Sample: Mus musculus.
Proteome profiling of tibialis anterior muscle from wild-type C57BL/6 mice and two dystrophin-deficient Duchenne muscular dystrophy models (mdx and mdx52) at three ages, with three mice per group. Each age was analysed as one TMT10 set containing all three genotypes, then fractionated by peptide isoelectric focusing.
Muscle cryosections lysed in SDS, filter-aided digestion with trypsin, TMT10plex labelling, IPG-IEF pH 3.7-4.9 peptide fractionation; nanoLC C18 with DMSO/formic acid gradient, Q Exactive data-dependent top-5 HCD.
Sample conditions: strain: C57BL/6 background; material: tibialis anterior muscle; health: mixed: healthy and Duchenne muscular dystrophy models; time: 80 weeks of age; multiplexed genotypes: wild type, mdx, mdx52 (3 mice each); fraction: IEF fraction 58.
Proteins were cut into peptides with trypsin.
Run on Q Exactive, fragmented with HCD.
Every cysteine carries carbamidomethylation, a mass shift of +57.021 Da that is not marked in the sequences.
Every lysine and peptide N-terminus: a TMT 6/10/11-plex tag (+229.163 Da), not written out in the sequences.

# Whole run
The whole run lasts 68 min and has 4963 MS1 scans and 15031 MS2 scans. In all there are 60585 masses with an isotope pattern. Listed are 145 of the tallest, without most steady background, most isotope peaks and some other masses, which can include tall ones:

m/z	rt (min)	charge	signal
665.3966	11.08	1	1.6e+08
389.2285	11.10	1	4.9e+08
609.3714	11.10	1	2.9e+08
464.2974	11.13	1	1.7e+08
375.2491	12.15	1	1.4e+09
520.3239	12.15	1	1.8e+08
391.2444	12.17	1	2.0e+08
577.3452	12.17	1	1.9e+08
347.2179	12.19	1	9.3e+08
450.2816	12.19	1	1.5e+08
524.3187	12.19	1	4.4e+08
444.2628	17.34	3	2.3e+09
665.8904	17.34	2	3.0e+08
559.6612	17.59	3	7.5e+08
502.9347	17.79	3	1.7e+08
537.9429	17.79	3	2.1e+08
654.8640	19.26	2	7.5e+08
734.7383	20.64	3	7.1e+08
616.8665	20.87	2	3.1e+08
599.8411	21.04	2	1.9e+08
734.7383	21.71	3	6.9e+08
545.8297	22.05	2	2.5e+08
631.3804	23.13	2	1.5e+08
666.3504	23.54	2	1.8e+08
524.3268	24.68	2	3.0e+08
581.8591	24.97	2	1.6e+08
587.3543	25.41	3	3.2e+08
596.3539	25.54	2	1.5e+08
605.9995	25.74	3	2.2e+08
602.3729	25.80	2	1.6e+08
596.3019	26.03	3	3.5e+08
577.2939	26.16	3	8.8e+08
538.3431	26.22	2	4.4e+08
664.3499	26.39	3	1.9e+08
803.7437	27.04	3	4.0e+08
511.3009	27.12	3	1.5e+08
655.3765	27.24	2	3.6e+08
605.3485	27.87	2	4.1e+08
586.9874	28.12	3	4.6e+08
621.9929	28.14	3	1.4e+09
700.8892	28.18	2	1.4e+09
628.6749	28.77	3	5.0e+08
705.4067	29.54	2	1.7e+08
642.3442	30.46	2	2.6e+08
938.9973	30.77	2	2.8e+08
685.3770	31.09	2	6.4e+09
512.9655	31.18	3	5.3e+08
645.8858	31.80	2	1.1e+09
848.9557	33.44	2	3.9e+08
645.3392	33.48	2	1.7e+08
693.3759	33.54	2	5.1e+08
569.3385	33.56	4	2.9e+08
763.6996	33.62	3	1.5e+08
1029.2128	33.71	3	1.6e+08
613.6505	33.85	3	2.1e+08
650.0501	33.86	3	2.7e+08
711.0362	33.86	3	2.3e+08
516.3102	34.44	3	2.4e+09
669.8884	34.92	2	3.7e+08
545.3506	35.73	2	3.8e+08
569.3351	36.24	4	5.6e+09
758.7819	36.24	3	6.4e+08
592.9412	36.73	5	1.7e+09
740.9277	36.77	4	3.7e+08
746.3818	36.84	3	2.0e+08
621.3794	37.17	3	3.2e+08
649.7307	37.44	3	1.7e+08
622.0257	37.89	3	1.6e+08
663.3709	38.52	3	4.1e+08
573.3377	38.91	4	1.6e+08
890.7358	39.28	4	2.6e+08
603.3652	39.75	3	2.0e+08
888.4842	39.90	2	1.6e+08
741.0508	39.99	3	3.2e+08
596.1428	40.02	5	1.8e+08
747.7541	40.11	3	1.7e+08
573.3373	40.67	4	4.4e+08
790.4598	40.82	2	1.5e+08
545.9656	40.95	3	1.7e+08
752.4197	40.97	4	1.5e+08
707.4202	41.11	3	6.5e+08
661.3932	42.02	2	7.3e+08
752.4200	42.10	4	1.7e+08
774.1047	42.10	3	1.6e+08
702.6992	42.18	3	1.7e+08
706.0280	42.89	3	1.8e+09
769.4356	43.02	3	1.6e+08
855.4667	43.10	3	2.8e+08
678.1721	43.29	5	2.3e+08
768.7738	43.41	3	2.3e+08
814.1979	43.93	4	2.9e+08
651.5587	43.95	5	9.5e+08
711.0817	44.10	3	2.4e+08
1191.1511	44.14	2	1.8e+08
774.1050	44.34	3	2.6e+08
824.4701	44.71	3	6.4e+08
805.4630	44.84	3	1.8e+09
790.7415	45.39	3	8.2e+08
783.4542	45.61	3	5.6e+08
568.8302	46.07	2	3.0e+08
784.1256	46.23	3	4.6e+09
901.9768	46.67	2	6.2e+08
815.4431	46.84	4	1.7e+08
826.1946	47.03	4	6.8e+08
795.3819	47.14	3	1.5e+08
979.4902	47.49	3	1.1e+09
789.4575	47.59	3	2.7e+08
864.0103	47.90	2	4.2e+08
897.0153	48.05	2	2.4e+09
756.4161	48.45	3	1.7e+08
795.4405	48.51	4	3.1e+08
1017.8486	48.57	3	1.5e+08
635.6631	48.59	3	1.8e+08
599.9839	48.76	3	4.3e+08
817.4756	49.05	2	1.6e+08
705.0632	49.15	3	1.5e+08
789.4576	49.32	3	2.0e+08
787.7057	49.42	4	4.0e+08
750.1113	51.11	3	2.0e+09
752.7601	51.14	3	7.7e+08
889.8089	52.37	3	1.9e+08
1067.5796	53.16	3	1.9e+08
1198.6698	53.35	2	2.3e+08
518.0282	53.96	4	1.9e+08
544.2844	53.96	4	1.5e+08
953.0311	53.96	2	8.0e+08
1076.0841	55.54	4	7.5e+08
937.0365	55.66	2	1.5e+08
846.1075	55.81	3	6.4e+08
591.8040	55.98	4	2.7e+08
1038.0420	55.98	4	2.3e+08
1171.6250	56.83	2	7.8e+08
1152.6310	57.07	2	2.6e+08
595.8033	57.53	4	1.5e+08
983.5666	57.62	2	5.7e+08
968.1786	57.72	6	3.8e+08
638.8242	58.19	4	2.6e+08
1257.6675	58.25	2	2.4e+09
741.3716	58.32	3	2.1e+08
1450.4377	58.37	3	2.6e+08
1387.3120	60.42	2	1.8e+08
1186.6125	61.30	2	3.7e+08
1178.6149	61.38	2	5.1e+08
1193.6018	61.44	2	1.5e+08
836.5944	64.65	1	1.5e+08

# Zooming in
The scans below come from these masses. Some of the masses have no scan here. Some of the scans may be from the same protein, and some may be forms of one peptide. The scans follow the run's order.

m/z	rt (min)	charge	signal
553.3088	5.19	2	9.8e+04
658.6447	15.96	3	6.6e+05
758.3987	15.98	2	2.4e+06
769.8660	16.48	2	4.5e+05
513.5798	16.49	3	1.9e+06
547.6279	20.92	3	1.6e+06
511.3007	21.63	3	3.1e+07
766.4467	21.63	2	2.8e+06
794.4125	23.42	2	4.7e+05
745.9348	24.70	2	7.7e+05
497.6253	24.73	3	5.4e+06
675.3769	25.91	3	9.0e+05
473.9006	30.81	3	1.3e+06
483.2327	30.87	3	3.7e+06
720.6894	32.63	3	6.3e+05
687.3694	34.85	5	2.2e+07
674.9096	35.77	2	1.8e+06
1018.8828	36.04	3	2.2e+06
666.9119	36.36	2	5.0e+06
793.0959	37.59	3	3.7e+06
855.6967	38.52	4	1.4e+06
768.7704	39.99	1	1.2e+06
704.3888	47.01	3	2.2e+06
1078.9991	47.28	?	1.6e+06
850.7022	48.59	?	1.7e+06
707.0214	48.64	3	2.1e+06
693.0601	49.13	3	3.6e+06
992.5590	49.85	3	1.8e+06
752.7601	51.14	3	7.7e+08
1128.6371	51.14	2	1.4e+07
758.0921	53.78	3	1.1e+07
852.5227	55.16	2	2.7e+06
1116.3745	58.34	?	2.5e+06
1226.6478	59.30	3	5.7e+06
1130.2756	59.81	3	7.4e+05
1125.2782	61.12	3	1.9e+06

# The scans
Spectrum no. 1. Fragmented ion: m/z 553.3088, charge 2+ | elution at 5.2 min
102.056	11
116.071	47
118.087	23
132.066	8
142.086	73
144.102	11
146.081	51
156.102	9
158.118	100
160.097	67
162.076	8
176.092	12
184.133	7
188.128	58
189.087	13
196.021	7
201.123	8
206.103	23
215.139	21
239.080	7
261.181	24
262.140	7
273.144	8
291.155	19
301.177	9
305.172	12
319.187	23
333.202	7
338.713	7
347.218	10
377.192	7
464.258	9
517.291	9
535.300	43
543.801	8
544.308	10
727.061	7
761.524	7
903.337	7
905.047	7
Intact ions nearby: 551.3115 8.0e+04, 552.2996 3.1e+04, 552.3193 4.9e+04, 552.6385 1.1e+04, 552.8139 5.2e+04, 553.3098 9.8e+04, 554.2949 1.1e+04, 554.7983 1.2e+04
Identified fragments: none
Rank 1: no confident match

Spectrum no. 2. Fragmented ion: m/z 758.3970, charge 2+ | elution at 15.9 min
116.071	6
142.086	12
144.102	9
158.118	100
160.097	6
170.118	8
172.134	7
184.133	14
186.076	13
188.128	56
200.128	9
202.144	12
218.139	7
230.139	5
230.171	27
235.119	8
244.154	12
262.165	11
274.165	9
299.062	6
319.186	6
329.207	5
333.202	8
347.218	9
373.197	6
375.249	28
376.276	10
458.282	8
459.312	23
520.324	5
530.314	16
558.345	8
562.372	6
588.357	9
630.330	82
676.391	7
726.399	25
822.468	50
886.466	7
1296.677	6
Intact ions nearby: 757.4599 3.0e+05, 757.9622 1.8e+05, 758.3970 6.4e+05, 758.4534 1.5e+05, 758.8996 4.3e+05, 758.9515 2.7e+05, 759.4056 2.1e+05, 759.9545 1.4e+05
Identified fragments: none
Rank 1: no reliable match

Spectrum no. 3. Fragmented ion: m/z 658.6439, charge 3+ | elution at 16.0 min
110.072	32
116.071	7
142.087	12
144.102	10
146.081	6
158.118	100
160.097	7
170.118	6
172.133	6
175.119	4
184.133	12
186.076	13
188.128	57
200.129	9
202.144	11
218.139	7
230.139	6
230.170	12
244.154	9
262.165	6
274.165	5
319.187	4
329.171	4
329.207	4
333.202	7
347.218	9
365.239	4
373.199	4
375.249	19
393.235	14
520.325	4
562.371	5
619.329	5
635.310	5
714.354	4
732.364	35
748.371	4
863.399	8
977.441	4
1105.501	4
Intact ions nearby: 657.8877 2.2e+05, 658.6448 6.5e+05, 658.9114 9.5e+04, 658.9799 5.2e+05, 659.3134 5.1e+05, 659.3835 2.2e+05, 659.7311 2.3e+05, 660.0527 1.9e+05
Identified fragments: 175.119 y1, 635.310 y6, 732.364 y7, 393.235 b1, 619.329 b3, 748.371 b4, 863.399 b5, 977.441 b6, 1105.501 b7, 714.354 y7-H2O, 365.239 a1, 110.072 immonium H, 230.170 tag ion
Rank 1: YPEEDNQHPSSAQSR [99%]

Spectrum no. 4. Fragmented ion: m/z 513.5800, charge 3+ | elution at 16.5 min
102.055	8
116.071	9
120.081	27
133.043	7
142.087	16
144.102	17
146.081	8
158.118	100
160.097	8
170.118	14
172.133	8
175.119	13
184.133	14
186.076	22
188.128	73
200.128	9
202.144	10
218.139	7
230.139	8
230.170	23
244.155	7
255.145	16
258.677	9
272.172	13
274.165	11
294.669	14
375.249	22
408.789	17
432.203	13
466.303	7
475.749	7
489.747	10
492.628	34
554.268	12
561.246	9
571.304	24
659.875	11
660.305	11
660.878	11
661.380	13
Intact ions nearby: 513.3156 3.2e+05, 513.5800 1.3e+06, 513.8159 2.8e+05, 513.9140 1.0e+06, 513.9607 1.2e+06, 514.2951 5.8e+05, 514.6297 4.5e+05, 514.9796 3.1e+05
Identified fragments: 175.119 y1, 272.172 y2, 432.203 y3, 561.246 y4, 294.669 b3 2+, 489.747 b6 2+, 554.268 b7 2+, 255.145 y2-NH3, 571.304 b3-NH3, 102.055 immonium E, 120.081 immonium F, 133.043 immonium C(cam), 230.170 tag ion
Rank 1: SRDFNEECPR [99%]

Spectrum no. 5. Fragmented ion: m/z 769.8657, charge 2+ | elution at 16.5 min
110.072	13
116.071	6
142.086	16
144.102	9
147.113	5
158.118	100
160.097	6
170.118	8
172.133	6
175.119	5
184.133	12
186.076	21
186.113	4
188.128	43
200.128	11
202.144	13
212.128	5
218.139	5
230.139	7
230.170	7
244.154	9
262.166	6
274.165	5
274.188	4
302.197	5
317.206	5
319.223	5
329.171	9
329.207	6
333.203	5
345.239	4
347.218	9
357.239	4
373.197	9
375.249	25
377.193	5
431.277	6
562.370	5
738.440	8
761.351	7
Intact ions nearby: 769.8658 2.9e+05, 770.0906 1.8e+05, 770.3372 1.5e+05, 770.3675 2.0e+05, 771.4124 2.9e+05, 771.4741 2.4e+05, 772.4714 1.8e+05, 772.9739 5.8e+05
Identified fragments: 175.119 y1, 317.206 b1, 761.351 precursor-NH3 2+, 230.170 tag ion
Rank 1: SRDFNEECPR [60%]

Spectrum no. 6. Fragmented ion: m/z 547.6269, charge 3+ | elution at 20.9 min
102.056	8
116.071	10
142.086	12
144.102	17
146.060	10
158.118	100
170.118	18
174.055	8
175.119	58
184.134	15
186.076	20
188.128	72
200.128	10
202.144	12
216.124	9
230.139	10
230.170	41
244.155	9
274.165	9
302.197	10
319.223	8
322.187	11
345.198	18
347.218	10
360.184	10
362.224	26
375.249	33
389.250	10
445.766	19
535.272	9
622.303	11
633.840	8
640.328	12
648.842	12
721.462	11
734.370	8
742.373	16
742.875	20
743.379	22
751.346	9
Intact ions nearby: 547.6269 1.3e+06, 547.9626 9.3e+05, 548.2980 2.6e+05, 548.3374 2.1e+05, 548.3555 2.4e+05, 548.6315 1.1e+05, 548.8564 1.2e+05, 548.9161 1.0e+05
Identified fragments: 175.119 y1, 445.766 y6 2+, 648.842 y9 2+, 345.198 b1, 535.272 b2, 622.303 b3, 751.346 b4, 633.840 b7 2+, 640.328 y9-NH3 2+, 102.056 immonium E, 230.170 tag ion
Rank 1: DW[+3.9949]SETGKAER [90%]

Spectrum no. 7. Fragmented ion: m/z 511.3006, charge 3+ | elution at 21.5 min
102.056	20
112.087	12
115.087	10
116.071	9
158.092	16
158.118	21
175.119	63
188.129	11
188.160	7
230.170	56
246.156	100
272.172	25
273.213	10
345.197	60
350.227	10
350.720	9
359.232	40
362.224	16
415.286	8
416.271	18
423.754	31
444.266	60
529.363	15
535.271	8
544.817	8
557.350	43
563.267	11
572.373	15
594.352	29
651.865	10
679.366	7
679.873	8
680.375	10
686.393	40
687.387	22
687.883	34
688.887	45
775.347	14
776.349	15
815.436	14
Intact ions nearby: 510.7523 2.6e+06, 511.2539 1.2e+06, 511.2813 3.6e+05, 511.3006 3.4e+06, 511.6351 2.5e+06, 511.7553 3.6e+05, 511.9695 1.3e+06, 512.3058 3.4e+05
Identified fragments: 175.119 y1, 359.232 y4 2+, 423.754 y5 2+, 544.817 y7 2+, 594.352 y8 2+, 345.197 b1, 444.266 b2, 557.350 b3, 686.393 b4, 815.436 b5, 158.092 y1-NH3, 572.373 y3-NH3, 350.720 y4-NH3 2+, 416.271 a2, 415.286 GK internal, 102.056 immonium E, 112.087 immonium R-NH3, 230.170 tag ion
Rank 1: DVIEEQGKR [99%]

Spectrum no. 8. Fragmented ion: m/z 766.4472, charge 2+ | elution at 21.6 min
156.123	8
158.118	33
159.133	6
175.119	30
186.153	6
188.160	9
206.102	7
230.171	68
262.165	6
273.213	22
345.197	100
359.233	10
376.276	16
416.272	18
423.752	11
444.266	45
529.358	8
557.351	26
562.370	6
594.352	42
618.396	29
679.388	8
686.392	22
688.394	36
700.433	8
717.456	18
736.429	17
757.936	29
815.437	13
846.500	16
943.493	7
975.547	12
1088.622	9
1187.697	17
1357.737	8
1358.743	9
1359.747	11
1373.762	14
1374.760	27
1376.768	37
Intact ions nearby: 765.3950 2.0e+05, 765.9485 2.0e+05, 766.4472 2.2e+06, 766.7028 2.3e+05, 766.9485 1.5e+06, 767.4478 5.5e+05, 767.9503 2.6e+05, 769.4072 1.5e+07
The same neutral mass as scan 7, in a different charge state and at about the same time. The peaks in common include scan 7's b2, b3, b4, b5, y1, y4 2+, y5 2+ and y8 2+.
Identified fragments: 175.119 y1, 717.456 y4, 359.233 y4 2+, 846.500 y5, 423.752 y5 2+, 975.547 y6, 1088.622 y7, 1187.697 y8, 594.352 y8 2+, 345.197 b1, 444.266 b2, 557.351 b3, 686.392 b4, 815.437 b5, 943.493 b6, 679.388 b8 2+, 700.433 y4-NH3, 416.272 a2, 529.358 a3, 757.936 precursor-NH3 2+, 230.171 tag ion
Rank 1: DVIEEQGKR [99%]

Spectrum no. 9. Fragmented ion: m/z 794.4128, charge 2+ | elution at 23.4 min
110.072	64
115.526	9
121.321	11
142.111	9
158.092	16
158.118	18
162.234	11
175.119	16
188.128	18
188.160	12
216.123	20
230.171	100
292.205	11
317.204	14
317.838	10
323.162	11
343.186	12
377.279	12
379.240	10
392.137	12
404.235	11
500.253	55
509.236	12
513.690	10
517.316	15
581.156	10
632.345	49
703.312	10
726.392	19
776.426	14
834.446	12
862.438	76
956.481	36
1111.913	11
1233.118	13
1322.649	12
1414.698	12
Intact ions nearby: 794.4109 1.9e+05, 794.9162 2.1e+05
Identified fragments: 175.119 y1, 726.392 y6, 956.481 y8, 317.204 b1, 404.235 b2, 517.316 b3, 632.345 b4, 862.438 b6, 500.253 b7 2+, 158.092 y1-NH3, 834.446 a6, 110.072 immonium H, 230.171 tag ion
Rank 1: SSIDTEHVVSER [99%]

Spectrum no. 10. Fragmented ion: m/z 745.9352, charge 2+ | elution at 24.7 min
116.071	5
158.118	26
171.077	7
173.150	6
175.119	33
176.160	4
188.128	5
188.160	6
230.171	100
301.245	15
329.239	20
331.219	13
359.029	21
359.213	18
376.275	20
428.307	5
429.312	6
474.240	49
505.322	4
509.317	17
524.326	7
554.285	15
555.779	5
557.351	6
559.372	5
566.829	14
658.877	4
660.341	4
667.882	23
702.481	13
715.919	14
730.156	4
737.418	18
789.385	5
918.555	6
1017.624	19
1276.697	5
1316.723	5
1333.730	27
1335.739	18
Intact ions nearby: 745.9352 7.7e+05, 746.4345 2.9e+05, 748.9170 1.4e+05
Identified fragments: 175.119 y1, 702.481 y4, 918.555 y6, 1017.624 y7, 509.317 y7 2+, 566.829 y8 2+, 359.213 b1, 474.240 b2, 660.341 b4, 789.385 b5, 658.877 b8 2+, 331.219 a1, 737.418 precursor-NH3 2+, 230.171 tag ion
Rank 1: EDVSEGLKR [99%]

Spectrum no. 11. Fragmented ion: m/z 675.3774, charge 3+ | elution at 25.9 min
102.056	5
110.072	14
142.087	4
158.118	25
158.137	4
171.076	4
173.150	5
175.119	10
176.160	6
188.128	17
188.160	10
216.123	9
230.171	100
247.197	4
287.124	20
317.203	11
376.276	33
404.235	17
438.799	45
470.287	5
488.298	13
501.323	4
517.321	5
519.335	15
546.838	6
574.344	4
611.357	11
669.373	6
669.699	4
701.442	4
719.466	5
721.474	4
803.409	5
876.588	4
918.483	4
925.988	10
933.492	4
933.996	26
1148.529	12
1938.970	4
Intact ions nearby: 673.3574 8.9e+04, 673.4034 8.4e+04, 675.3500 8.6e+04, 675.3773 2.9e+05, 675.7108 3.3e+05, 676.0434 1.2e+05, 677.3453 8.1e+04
Identified fragments: 376.276 y1, 519.335 y2, 876.588 y3, 438.799 y3 2+, 546.838 y5 2+, 611.357 y6 2+, 317.203 b1, 404.235 b2, 517.321 b3, 574.344 b4, 803.409 b6, 1148.529 b9, 501.323 y2-H2O, 669.373 precursor-H2O 3+, 669.699 precursor-NH3 3+, 102.056 immonium E, 230.171 tag ion
Rank 1: SSLGNDETDKE[+14.0157]K [90%]

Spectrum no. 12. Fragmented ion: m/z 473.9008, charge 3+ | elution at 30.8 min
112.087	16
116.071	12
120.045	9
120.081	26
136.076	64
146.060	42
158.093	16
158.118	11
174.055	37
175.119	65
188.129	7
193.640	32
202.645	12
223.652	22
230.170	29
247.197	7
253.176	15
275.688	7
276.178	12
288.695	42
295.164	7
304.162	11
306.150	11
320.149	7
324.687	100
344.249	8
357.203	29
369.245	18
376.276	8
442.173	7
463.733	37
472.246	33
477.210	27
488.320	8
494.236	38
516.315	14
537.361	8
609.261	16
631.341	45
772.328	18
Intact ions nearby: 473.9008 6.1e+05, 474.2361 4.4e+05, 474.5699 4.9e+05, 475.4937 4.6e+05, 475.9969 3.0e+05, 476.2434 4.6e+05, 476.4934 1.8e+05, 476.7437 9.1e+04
Identified fragments: 175.119 y1, 304.162 y2, 494.236 y3, 609.261 y4, 772.328 y5, 193.640 b1 2+, 324.687 b3 2+, 463.733 b5 2+, 158.093 y1-NH3, 477.210 y3-NH3, 516.315 b2-NH3, 631.341 b3-NH3, 112.087 immonium R-NH3, 120.081 immonium F, 136.076 immonium Y, 230.170 tag ion
Rank 1: RFDYDW[+3.9949]ER [90%]

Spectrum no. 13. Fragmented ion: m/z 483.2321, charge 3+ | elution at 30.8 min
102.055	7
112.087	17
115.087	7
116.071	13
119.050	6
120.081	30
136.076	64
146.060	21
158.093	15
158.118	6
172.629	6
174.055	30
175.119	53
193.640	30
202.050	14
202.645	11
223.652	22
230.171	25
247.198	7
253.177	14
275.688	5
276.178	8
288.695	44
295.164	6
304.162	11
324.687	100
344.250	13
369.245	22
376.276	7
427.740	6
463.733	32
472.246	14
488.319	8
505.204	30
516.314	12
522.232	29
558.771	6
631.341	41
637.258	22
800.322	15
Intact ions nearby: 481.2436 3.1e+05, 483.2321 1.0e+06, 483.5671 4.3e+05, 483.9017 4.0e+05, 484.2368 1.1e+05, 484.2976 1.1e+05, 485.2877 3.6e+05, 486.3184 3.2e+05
Compared with scan 12, this peptide measures about 27.99 Da heavier. Shared peaks include that scan's b1 2+, b3 2+, b5 2+, y1 and y2. Moved by the same mass: scan 12's y3 to 522.232, y4 to 637.258, y5 to 800.322.
Identified fragments: 175.119 y1, 304.162 y2, 522.232 y3, 637.258 y4, 800.322 y5, 193.640 b1 2+, 324.687 b3 2+, 463.733 b5 2+, 158.093 y1-NH3, 505.204 y3-NH3, 516.314 b2-NH3, 631.341 b3-NH3, 102.055 immonium E, 112.087 immonium R-NH3, 120.081 immonium F, 136.076 immonium Y, 230.171 tag ion
Rank 1: RFDYDW[+31.9898]ER [90%]

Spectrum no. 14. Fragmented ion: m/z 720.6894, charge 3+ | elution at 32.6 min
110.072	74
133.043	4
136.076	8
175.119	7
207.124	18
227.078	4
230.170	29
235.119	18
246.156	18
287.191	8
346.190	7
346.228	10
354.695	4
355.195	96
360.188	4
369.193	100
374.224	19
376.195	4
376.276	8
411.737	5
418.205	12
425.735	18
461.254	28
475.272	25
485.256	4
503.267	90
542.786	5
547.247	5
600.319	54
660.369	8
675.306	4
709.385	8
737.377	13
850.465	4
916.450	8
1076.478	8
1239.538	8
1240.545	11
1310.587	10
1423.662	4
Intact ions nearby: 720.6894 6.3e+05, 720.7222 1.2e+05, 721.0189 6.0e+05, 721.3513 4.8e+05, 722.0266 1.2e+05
Identified fragments: 246.156 y2, 418.205 y4, 547.247 y5, 675.306 y6, 916.450 y8, 1076.478 y9, 1239.538 y10, 1310.587 y11, 1423.662 y12, 287.191 b1, 374.224 b2, 503.267 b3, 600.319 b4, 737.377 b5, 369.193 b5 2+, 850.465 b6, 425.735 b6 2+, 461.254 b7 2+, 542.786 b8 2+, 485.256 b3-H2O, 360.188 b5-H2O 2+, 346.228 a2, 475.272 a3, 709.385 a5, 207.124 PH-CO internal, 235.119 PH internal, 110.072 immonium H, 133.043 immonium C(cam), 136.076 immonium Y, 230.170 tag ion, 1240.545 y10 isotope
Rank 1: GSEPHLAYCLQQEGDRA [90%]

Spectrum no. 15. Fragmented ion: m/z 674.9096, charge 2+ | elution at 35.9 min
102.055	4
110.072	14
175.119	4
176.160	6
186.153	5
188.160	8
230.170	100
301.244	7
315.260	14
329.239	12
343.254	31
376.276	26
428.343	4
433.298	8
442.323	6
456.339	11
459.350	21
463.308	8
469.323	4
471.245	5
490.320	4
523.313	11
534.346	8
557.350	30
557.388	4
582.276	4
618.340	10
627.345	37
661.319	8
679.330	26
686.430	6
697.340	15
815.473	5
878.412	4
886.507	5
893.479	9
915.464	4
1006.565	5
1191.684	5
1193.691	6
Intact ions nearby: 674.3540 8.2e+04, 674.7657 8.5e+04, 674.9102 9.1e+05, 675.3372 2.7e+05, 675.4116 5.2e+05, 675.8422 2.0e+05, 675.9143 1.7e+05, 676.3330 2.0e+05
Identified fragments: 376.276 y1, 463.308 y2, 534.346 y3, 893.479 y6, 1006.565 y7, 343.254 b1, 456.339 b2, 557.388 b3, 686.430 b4, 815.473 b5, 886.507 b6, 315.260 a1, 428.343 a2, 102.055 immonium E, 230.170 tag ion
Rank 1: LITEEASK [99%]

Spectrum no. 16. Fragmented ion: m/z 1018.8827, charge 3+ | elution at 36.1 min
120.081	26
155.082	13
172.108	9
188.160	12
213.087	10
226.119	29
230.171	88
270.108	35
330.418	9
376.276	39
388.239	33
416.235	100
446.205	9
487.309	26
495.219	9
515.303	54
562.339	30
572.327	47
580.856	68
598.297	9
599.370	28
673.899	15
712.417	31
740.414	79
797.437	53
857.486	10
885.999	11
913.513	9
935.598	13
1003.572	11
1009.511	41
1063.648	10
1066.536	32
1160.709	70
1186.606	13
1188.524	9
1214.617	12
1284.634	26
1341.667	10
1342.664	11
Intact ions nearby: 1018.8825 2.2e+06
Identified fragments: none
Rank 1: no peptide assigned

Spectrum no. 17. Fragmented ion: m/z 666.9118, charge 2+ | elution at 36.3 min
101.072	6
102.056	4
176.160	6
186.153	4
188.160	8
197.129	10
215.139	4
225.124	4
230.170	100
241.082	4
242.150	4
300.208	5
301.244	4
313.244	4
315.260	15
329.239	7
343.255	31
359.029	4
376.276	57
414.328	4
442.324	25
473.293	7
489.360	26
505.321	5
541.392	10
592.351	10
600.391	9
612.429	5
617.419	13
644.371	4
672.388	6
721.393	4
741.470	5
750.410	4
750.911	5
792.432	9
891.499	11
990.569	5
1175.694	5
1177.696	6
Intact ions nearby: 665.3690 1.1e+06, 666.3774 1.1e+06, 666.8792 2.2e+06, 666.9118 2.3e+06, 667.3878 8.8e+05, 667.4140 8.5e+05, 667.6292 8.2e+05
Identified fragments: 376.276 y1, 505.321 y2, 592.351 y3, 721.393 y4, 792.432 y5, 891.499 y6, 990.569 y7, 343.255 b1, 442.324 b2, 541.392 b3, 612.429 b4, 741.470 b5, 315.260 a1, 414.328 a2, 102.056 immonium E, 230.170 tag ion
Rank 1: LVVAESEK [95%]

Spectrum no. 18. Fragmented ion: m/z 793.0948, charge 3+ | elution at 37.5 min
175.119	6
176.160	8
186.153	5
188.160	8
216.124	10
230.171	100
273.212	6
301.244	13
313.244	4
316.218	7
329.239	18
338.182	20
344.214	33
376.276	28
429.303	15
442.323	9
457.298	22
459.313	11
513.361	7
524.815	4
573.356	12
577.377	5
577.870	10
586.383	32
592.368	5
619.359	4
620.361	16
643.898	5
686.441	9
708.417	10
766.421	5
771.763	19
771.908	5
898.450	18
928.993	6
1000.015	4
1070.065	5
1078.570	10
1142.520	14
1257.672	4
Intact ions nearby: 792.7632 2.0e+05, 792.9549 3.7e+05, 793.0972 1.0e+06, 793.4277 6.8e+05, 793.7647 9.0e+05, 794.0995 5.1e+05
Identified fragments: 376.276 y1, 344.214 b1, 457.298 b2, 620.361 b3, 898.450 b5, 1142.520 b7, 459.313 y2-CH4SO, 573.356 y3-CH4SO, 686.441 y4-CH4SO, 316.218 a1, 429.303 a2, 592.368 a3, 771.763 precursor-CH4SO 3+, 230.171 tag ion
Rank 1: NLYYDEDQKLNM[+15.9949]K [99%]

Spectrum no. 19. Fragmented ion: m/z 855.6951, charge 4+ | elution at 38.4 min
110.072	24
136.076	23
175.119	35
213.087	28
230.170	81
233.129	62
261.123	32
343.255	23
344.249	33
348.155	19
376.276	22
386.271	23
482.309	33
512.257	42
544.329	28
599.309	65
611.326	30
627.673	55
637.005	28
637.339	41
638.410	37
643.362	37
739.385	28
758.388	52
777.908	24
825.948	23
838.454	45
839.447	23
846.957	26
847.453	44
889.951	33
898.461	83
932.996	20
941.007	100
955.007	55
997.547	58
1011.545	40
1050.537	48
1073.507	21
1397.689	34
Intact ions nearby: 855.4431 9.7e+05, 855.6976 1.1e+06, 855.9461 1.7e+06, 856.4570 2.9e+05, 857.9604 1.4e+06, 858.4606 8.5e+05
Identified fragments: 175.119 y1, 512.257 y4, 611.326 y5, 739.385 y6, 838.454 y7, 1050.537 y9, 1397.689 y12, 386.271 b1, 898.461 b13 2+, 599.309 b13 3+, 955.007 b14 2+, 637.005 b14 3+, 1011.545 b15 2+, 889.951 b13-NH3 2+, 213.087 PD internal, 233.129 PY-CO internal, 261.123 PY internal, 348.155 PYS internal, 110.072 immonium H, 136.076 immonium Y, 230.170 tag ion, 637.339 b14 3+ isotope
Rank 1: RPEIPTEQSREENLIPYSPDVQVHAER selected as M+1 [90%]

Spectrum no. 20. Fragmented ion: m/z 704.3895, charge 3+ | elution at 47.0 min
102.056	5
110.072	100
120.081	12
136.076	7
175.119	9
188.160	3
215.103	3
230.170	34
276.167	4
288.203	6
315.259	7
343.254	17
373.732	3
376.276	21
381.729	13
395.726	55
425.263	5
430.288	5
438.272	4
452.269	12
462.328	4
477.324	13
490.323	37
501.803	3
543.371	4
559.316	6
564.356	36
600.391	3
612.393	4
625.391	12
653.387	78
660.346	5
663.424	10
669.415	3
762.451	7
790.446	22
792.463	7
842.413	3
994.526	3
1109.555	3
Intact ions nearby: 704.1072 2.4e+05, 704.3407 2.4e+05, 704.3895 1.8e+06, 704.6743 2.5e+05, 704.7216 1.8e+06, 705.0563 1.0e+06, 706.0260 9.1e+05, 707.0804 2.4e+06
Identified fragments: 376.276 y1, 477.324 y2, 564.356 y3, 663.424 y4, 792.463 y5, 994.526 y7, 1109.555 y8, 343.254 b1, 490.323 b2, 653.387 b3, 790.446 b4, 395.726 b4 2+, 452.269 b5 2+, 501.803 b6 2+, 559.316 b7 2+, 660.346 b9 2+, 315.259 a1, 462.328 a2, 625.391 a3, 762.451 a4, 215.103 VD internal, 102.056 immonium E, 110.072 immonium H, 120.081 immonium F, 136.076 immonium Y, 230.170 tag ion
Rank 1: LFYHIVDSDEVSTK [99%]

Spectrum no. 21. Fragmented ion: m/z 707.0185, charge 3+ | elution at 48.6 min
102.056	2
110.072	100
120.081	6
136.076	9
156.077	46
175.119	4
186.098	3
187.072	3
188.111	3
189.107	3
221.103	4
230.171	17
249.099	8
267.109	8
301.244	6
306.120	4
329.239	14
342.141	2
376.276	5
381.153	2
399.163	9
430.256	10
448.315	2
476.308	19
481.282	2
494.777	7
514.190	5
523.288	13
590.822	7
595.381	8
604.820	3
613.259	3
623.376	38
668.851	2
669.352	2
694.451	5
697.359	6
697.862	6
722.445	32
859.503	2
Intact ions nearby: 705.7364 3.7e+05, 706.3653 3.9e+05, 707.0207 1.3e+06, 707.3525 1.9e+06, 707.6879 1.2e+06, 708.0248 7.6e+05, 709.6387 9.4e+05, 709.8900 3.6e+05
Identified fragments: 156.077 y1, 342.141 y3, 399.163 y4, 514.190 y5, 613.259 y6, 329.239 b1, 476.308 b2, 623.376 b3, 722.445 b4, 859.503 b5, 430.256 b5 2+, 494.777 b6 2+, 523.288 b7 2+, 604.820 b8 2+, 668.851 b9 2+, 697.359 b10 2+, 267.109 y2-H2O, 381.153 y4-H2O, 301.244 a1, 448.315 a2, 595.381 a3, 694.451 a4, 187.072 EG internal, 102.056 immonium E, 110.072 immonium H, 120.081 immonium F, 136.076 immonium Y, 230.171 tag ion, 669.352 b9 2+ isotope, 697.862 b10 2+ isotope
Rank 1: VFFVHEGYQGLVDGGEH [99%]

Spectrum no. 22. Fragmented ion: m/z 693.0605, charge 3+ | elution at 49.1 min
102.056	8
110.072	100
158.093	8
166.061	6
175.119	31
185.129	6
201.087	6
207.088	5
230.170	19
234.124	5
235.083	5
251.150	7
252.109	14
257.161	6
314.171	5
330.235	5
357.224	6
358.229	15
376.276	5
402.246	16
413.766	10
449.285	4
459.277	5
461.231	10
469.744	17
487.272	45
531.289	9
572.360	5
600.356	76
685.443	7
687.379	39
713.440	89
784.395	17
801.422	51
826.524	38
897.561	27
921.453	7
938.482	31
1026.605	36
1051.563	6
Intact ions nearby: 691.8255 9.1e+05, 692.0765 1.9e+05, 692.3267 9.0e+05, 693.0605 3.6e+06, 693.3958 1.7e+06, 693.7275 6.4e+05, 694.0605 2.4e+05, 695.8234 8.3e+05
Identified fragments: 175.119 y1, 402.246 y3, 531.289 y4, 687.379 y6, 801.422 y7, 938.482 y8, 469.744 y8 2+, 1051.563 y9, 358.229 b1, 487.272 b2, 600.356 b3, 713.440 b4, 826.524 b5, 897.561 b6, 1026.605 b7, 158.093 y1-NH3, 257.161 y2-NH3, 784.395 y7-NH3, 921.453 y8-NH3, 461.231 y8-NH3 2+, 330.235 a1, 459.277 a2, 572.360 a3, 685.443 a4, 185.129 LA internal, 201.087 AE internal, 251.150 IH internal, 252.109 HN internal, 314.171 LAE internal, 102.056 immonium E, 110.072 immonium H, 230.170 tag ion
Rank 1: QELILAEIHNGVEQVR [99%]

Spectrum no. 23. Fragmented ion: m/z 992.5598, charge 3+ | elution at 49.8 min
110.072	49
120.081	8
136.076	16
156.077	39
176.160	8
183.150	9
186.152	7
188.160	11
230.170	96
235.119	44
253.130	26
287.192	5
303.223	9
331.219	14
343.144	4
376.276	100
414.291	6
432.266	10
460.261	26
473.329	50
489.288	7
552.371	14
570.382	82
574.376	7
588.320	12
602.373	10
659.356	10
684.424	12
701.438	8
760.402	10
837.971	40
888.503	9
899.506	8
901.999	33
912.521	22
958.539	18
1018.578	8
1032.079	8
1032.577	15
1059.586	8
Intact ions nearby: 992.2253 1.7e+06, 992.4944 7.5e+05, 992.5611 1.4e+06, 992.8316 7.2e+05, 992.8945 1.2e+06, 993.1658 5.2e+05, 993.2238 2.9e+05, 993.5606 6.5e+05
Identified fragments: 376.276 y1, 473.329 y2, 570.382 y3, 684.424 y4, 912.521 y6, 1059.586 y7, 331.219 b1, 460.261 b2, 588.320 b4, 659.356 b5, 760.402 b6, 837.971 b12 2+, 901.999 b13 2+, 958.539 b14 2+, 1032.079 b15 2+, 552.371 y3-H2O, 303.223 a1, 432.266 a2, 343.144 PMN internal, 120.081 immonium F, 230.170 tag ion, 1032.577 b15 2+ isotope
Rank 1: TEAGATLTVKEDQIFPMNPPK selected as M+1 [99%]

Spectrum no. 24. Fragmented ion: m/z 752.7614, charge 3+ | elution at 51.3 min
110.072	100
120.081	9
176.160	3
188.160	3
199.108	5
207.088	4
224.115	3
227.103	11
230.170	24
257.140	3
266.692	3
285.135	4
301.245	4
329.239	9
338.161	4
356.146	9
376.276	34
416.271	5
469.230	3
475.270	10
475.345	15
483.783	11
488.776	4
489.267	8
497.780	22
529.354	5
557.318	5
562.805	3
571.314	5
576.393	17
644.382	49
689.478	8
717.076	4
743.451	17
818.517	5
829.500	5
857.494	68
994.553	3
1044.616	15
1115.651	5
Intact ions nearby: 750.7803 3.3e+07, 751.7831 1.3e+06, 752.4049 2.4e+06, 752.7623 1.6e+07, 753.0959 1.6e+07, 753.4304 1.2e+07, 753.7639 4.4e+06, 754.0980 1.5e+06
Identified fragments: 376.276 y1, 475.345 y2, 576.393 y3, 689.478 y4, 818.517 y5, 1044.616 y7, 1115.651 y8, 329.239 b1, 416.271 b2, 529.354 b3, 644.382 b4, 743.451 b5, 857.494 b6, 994.553 b7, 497.780 b7 2+, 571.314 b8 2+, 488.776 b7-H2O 2+, 489.267 b7-NH3 2+, 562.805 b8-NH3 2+, 301.245 a1, 829.500 a6, 199.108 PE-CO internal, 227.103 PE internal, 257.140 HF-CO internal, 285.135 HF internal, 356.146 PEE internal, 469.230 PEEL internal, 110.072 immonium H, 120.081 immonium F, 230.170 tag ion
Rank 1: VSLDVNHFAPEELTVK [99%]

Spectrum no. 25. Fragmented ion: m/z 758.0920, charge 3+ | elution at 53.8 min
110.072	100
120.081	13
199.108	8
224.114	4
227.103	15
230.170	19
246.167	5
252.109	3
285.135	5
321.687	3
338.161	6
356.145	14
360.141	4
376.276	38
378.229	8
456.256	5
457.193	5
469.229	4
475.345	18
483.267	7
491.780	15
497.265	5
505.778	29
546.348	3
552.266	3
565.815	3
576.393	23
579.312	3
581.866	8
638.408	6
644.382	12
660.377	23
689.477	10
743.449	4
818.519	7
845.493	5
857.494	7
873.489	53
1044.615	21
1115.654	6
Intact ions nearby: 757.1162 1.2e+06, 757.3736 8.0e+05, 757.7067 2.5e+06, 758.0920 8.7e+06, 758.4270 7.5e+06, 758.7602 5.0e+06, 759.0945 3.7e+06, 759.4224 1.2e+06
Against scan 24, this peptide measures about 15.99 Da heavier. Recurring here: scan 24's b6, y1, y2, y3, y4, y5, y7 and y8. Moved by the same mass, divided by the ion's charge: that scan's b7 2+ to 505.778, b8 2+ to 579.312.
Identified fragments: 376.276 y1, 475.345 y2, 576.393 y3, 689.477 y4, 818.519 y5, 1044.615 y7, 1115.654 y8, 644.382 b4, 743.449 b5, 857.494 b6, 505.778 b7 2+, 579.312 b8 2+, 497.265 b7-NH3 2+, 199.108 PE-CO internal, 227.103 PE internal, 356.145 PEE internal, 469.229 PEEL internal, 110.072 immonium H, 120.081 immonium F, 230.170 tag ion
Rank 1: VSLDVNH[+15.9949]FAPEELTVK [70%]

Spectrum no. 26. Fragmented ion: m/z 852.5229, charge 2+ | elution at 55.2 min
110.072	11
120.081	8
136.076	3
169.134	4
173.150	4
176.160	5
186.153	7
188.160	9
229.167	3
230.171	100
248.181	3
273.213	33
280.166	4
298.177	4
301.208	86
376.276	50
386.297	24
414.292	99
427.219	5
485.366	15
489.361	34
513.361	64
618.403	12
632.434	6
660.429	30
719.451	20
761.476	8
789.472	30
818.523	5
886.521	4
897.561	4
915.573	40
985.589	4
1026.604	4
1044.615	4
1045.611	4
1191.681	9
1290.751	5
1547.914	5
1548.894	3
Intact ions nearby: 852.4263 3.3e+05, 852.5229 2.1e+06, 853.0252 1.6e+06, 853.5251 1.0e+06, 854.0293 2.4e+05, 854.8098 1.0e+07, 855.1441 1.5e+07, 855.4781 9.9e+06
Identified fragments: 376.276 y1, 489.361 y2, 618.403 y3, 719.451 y4, 818.523 y5, 915.573 y6, 1044.615 y7, 1191.681 y8, 1290.751 y9, 301.208 b1, 414.292 b2, 513.361 b3, 660.429 b4, 789.472 b5, 886.521 b6, 985.589 b7, 897.561 y6-H2O, 1026.604 y7-H2O, 273.213 a1, 386.297 a2, 485.366 a3, 632.434 a4, 761.476 a5, 280.166 PVT-H2O internal, 298.177 PVT internal, 427.219 Q[+0.9840]PVT internal, 120.081 immonium F, 230.171 tag ion, 1045.611 y7 isotope
Rank 1: ALVFQ[+0.9840]PVTELK [99%]

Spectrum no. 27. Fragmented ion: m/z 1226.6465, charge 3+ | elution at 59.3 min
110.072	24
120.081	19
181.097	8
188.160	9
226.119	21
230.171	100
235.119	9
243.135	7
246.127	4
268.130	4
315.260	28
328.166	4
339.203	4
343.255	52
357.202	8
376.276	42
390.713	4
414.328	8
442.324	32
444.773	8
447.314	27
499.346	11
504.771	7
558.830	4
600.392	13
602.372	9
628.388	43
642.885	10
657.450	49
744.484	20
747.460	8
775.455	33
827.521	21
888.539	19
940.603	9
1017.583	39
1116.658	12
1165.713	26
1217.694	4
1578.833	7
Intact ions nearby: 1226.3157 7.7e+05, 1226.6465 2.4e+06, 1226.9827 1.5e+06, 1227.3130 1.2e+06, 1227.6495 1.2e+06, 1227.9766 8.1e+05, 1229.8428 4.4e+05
Identified fragments: 376.276 y1, 447.314 y2, 657.450 y4, 744.484 y5, 343.255 b1, 442.324 b2, 499.346 b3, 628.388 b4, 775.455 b5, 888.539 b6, 1017.583 b7, 1116.658 b8, 1217.694 b9, 827.521 y6-CH4SO, 940.603 y7-CH4SO, 1165.713 y9-CH4SO, 315.260 a1, 414.328 a2, 600.392 a4, 747.460 a5, 226.119 PQ internal, 235.119 HP internal, 243.135 LE internal, 339.203 PQI internal, 110.072 immonium H, 120.081 immonium F, 230.171 tag ion
Rank 1: LVGEFLEVTCISPTFICDHPQIM[+15.9949]SPLAK selected as M+1 [85%]

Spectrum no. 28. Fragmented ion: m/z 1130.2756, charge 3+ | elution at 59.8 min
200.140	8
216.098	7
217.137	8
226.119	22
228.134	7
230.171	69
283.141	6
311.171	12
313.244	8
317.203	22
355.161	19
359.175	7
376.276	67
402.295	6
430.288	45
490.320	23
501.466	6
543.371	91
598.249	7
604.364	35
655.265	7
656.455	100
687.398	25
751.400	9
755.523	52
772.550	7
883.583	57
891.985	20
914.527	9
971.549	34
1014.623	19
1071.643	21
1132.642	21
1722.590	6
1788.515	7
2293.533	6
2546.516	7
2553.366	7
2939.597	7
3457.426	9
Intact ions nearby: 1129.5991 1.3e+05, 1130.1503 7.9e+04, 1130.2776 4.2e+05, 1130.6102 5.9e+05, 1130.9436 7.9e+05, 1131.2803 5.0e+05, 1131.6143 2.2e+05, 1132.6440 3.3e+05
Identified fragments: 376.276 y1, 490.320 y2, 604.364 y3, 751.400 y4, 317.203 b1, 430.288 b2, 543.371 b3, 656.455 b4, 755.523 b5, 883.583 b6, 1014.623 b7, 1071.643 b8, 687.398 y4-CH4SO, 914.527 y6-CH4SO, 971.549 y7-CH4SO, 402.295 a2, 200.140 VQ-CO internal, 216.098 QS internal, 226.119 PQ internal, 228.134 VQ internal, 283.141 GPQ internal, 355.161 PQE internal, 359.175 VQM internal, 598.249 PQEEN internal, 230.171 tag ion
Rank 1: SLLIVQMGPQEENLMIQSIGNIM[+15.9949]NNK [50%] / SLLIVQMGPQEENLM[+15.9949]IQSIGNIMNNK [40%]

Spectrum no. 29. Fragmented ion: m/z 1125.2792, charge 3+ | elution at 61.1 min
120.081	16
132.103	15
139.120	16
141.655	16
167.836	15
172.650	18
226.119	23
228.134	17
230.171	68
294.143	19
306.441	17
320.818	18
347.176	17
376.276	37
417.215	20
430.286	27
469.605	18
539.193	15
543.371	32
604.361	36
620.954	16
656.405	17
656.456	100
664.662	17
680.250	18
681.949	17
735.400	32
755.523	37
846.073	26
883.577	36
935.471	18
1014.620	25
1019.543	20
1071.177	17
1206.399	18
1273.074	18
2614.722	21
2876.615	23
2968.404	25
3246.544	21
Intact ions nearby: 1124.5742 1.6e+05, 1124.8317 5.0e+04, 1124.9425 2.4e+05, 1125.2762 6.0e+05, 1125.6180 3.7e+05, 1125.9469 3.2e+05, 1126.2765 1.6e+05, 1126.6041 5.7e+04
Identified fragments: 376.276 y1, 604.361 y3, 735.400 y4, 1019.543 y7, 430.286 b2, 543.371 b3, 656.456 b4, 755.523 b5, 883.577 b6, 1014.620 b7, 230.171 tag ion
Rank 1: SLLIVQMGPQEENLMIQSIGNIMNNK selected as M+1 [90%]

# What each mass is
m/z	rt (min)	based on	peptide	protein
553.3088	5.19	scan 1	unassigned	-
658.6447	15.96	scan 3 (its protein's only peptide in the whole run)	YPEEDNQHPSSAQSR	Rab28 (rests on one peptide)
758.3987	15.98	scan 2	unassigned	-
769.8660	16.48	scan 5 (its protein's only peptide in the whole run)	SRDFNEECPR (uncertain)	Ilk, if the peptide is right (rests on one peptide)
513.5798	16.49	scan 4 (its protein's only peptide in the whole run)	SRDFNEECPR	Ilk (rests on one peptide)
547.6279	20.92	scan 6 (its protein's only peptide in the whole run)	DW[+3.9949]SETGKAER	Carnmt1 (rests on one peptide)
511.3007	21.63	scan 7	DVIEEQGKR	Ryr1
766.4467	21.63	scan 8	DVIEEQGKR	Ryr1
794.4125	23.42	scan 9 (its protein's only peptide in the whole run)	SSIDTEHVVSER	Akap9 (rests on one peptide)
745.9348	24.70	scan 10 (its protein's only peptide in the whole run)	EDVSEGLKR	Dis3l2 (rests on one peptide)
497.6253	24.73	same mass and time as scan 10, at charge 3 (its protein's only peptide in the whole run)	EDVSEGLKR	Dis3l2 (rests on one peptide)
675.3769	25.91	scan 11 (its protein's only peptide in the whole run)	SSLGNDETDKE[+14.0157]K	Cobl (rests on one peptide)
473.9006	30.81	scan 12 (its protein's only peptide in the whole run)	RFDYDW[+3.9949]ER	Usp9x (or a close relative) (rests on one peptide)
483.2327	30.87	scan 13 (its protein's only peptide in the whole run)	RFDYDW[+31.9898]ER	Usp9x (or a close relative) (rests on one peptide)
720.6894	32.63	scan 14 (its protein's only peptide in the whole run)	GSEPHLAYCLQQEGDRA	Smpd2 (rests on one peptide)
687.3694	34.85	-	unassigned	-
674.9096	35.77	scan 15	LITEEASK	Idh3a
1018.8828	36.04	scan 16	unassigned	-
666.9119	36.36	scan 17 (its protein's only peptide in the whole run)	LVVAESEK	Numa1 (rests on one peptide)
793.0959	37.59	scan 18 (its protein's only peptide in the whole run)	NLYYDEDQKLNM[+15.9949]K	Ca4 (rests on one peptide)
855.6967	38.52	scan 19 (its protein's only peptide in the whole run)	RPEIPTEQSREENLIPYSPDVQVHAER selected as M+1	Emc1 (rests on one peptide)
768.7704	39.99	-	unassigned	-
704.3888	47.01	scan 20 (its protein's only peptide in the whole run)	LFYHIVDSDEVSTK	Smc3 (rests on one peptide)
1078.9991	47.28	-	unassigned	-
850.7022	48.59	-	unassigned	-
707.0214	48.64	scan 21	VFFVHEGYQGLVDGGEH	Pfkm
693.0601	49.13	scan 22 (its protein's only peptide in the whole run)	QELILAEIHNGVEQVR	Aimp1 (rests on one peptide)
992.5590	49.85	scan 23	TEAGATLTVKEDQIFPMNPPK selected as M+1	Myh2
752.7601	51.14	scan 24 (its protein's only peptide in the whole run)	VSLDVNHFAPEELTVK	Hspb1 (rests on one peptide)
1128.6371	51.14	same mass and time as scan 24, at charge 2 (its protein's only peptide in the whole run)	VSLDVNHFAPEELTVK	Hspb1 (rests on one peptide)
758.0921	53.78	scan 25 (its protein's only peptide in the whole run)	VSLDVNH[+15.9949]FAPEELTVK (uncertain)	Hspb1, if the peptide is right (rests on one peptide)
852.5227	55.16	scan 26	ALVFQ[+0.9840]PVTELK	Pfkm
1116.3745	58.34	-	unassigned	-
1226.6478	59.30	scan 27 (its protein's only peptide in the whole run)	LVGEFLEVTCISPTFICDHPQIM[+15.9949]SPLAK selected as M+1	Kars1 (rests on one peptide)
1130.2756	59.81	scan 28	SLLIVQMGPQEENLMIQSIGNIM[+15.9949]NNK (site uncertain)	Ryr1
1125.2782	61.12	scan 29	SLLIVQMGPQEENLMIQSIGNIMNNK selected as M+1	Ryr1

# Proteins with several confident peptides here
- Scans 7, 8, 28 and 29: 2 peptides of Ryanodine receptor 1 (Ryr1, E9PZQ0). These scans cover residues 2165-2190 and 3944-3952 of its 5035 residues.
- Scans 21 and 26: 2 peptides of ATP-dependent 6-phosphofructokinase, muscle type (Pfkm, P47857). These scans cover residues 48-64 and 717-727 of its 780 residues.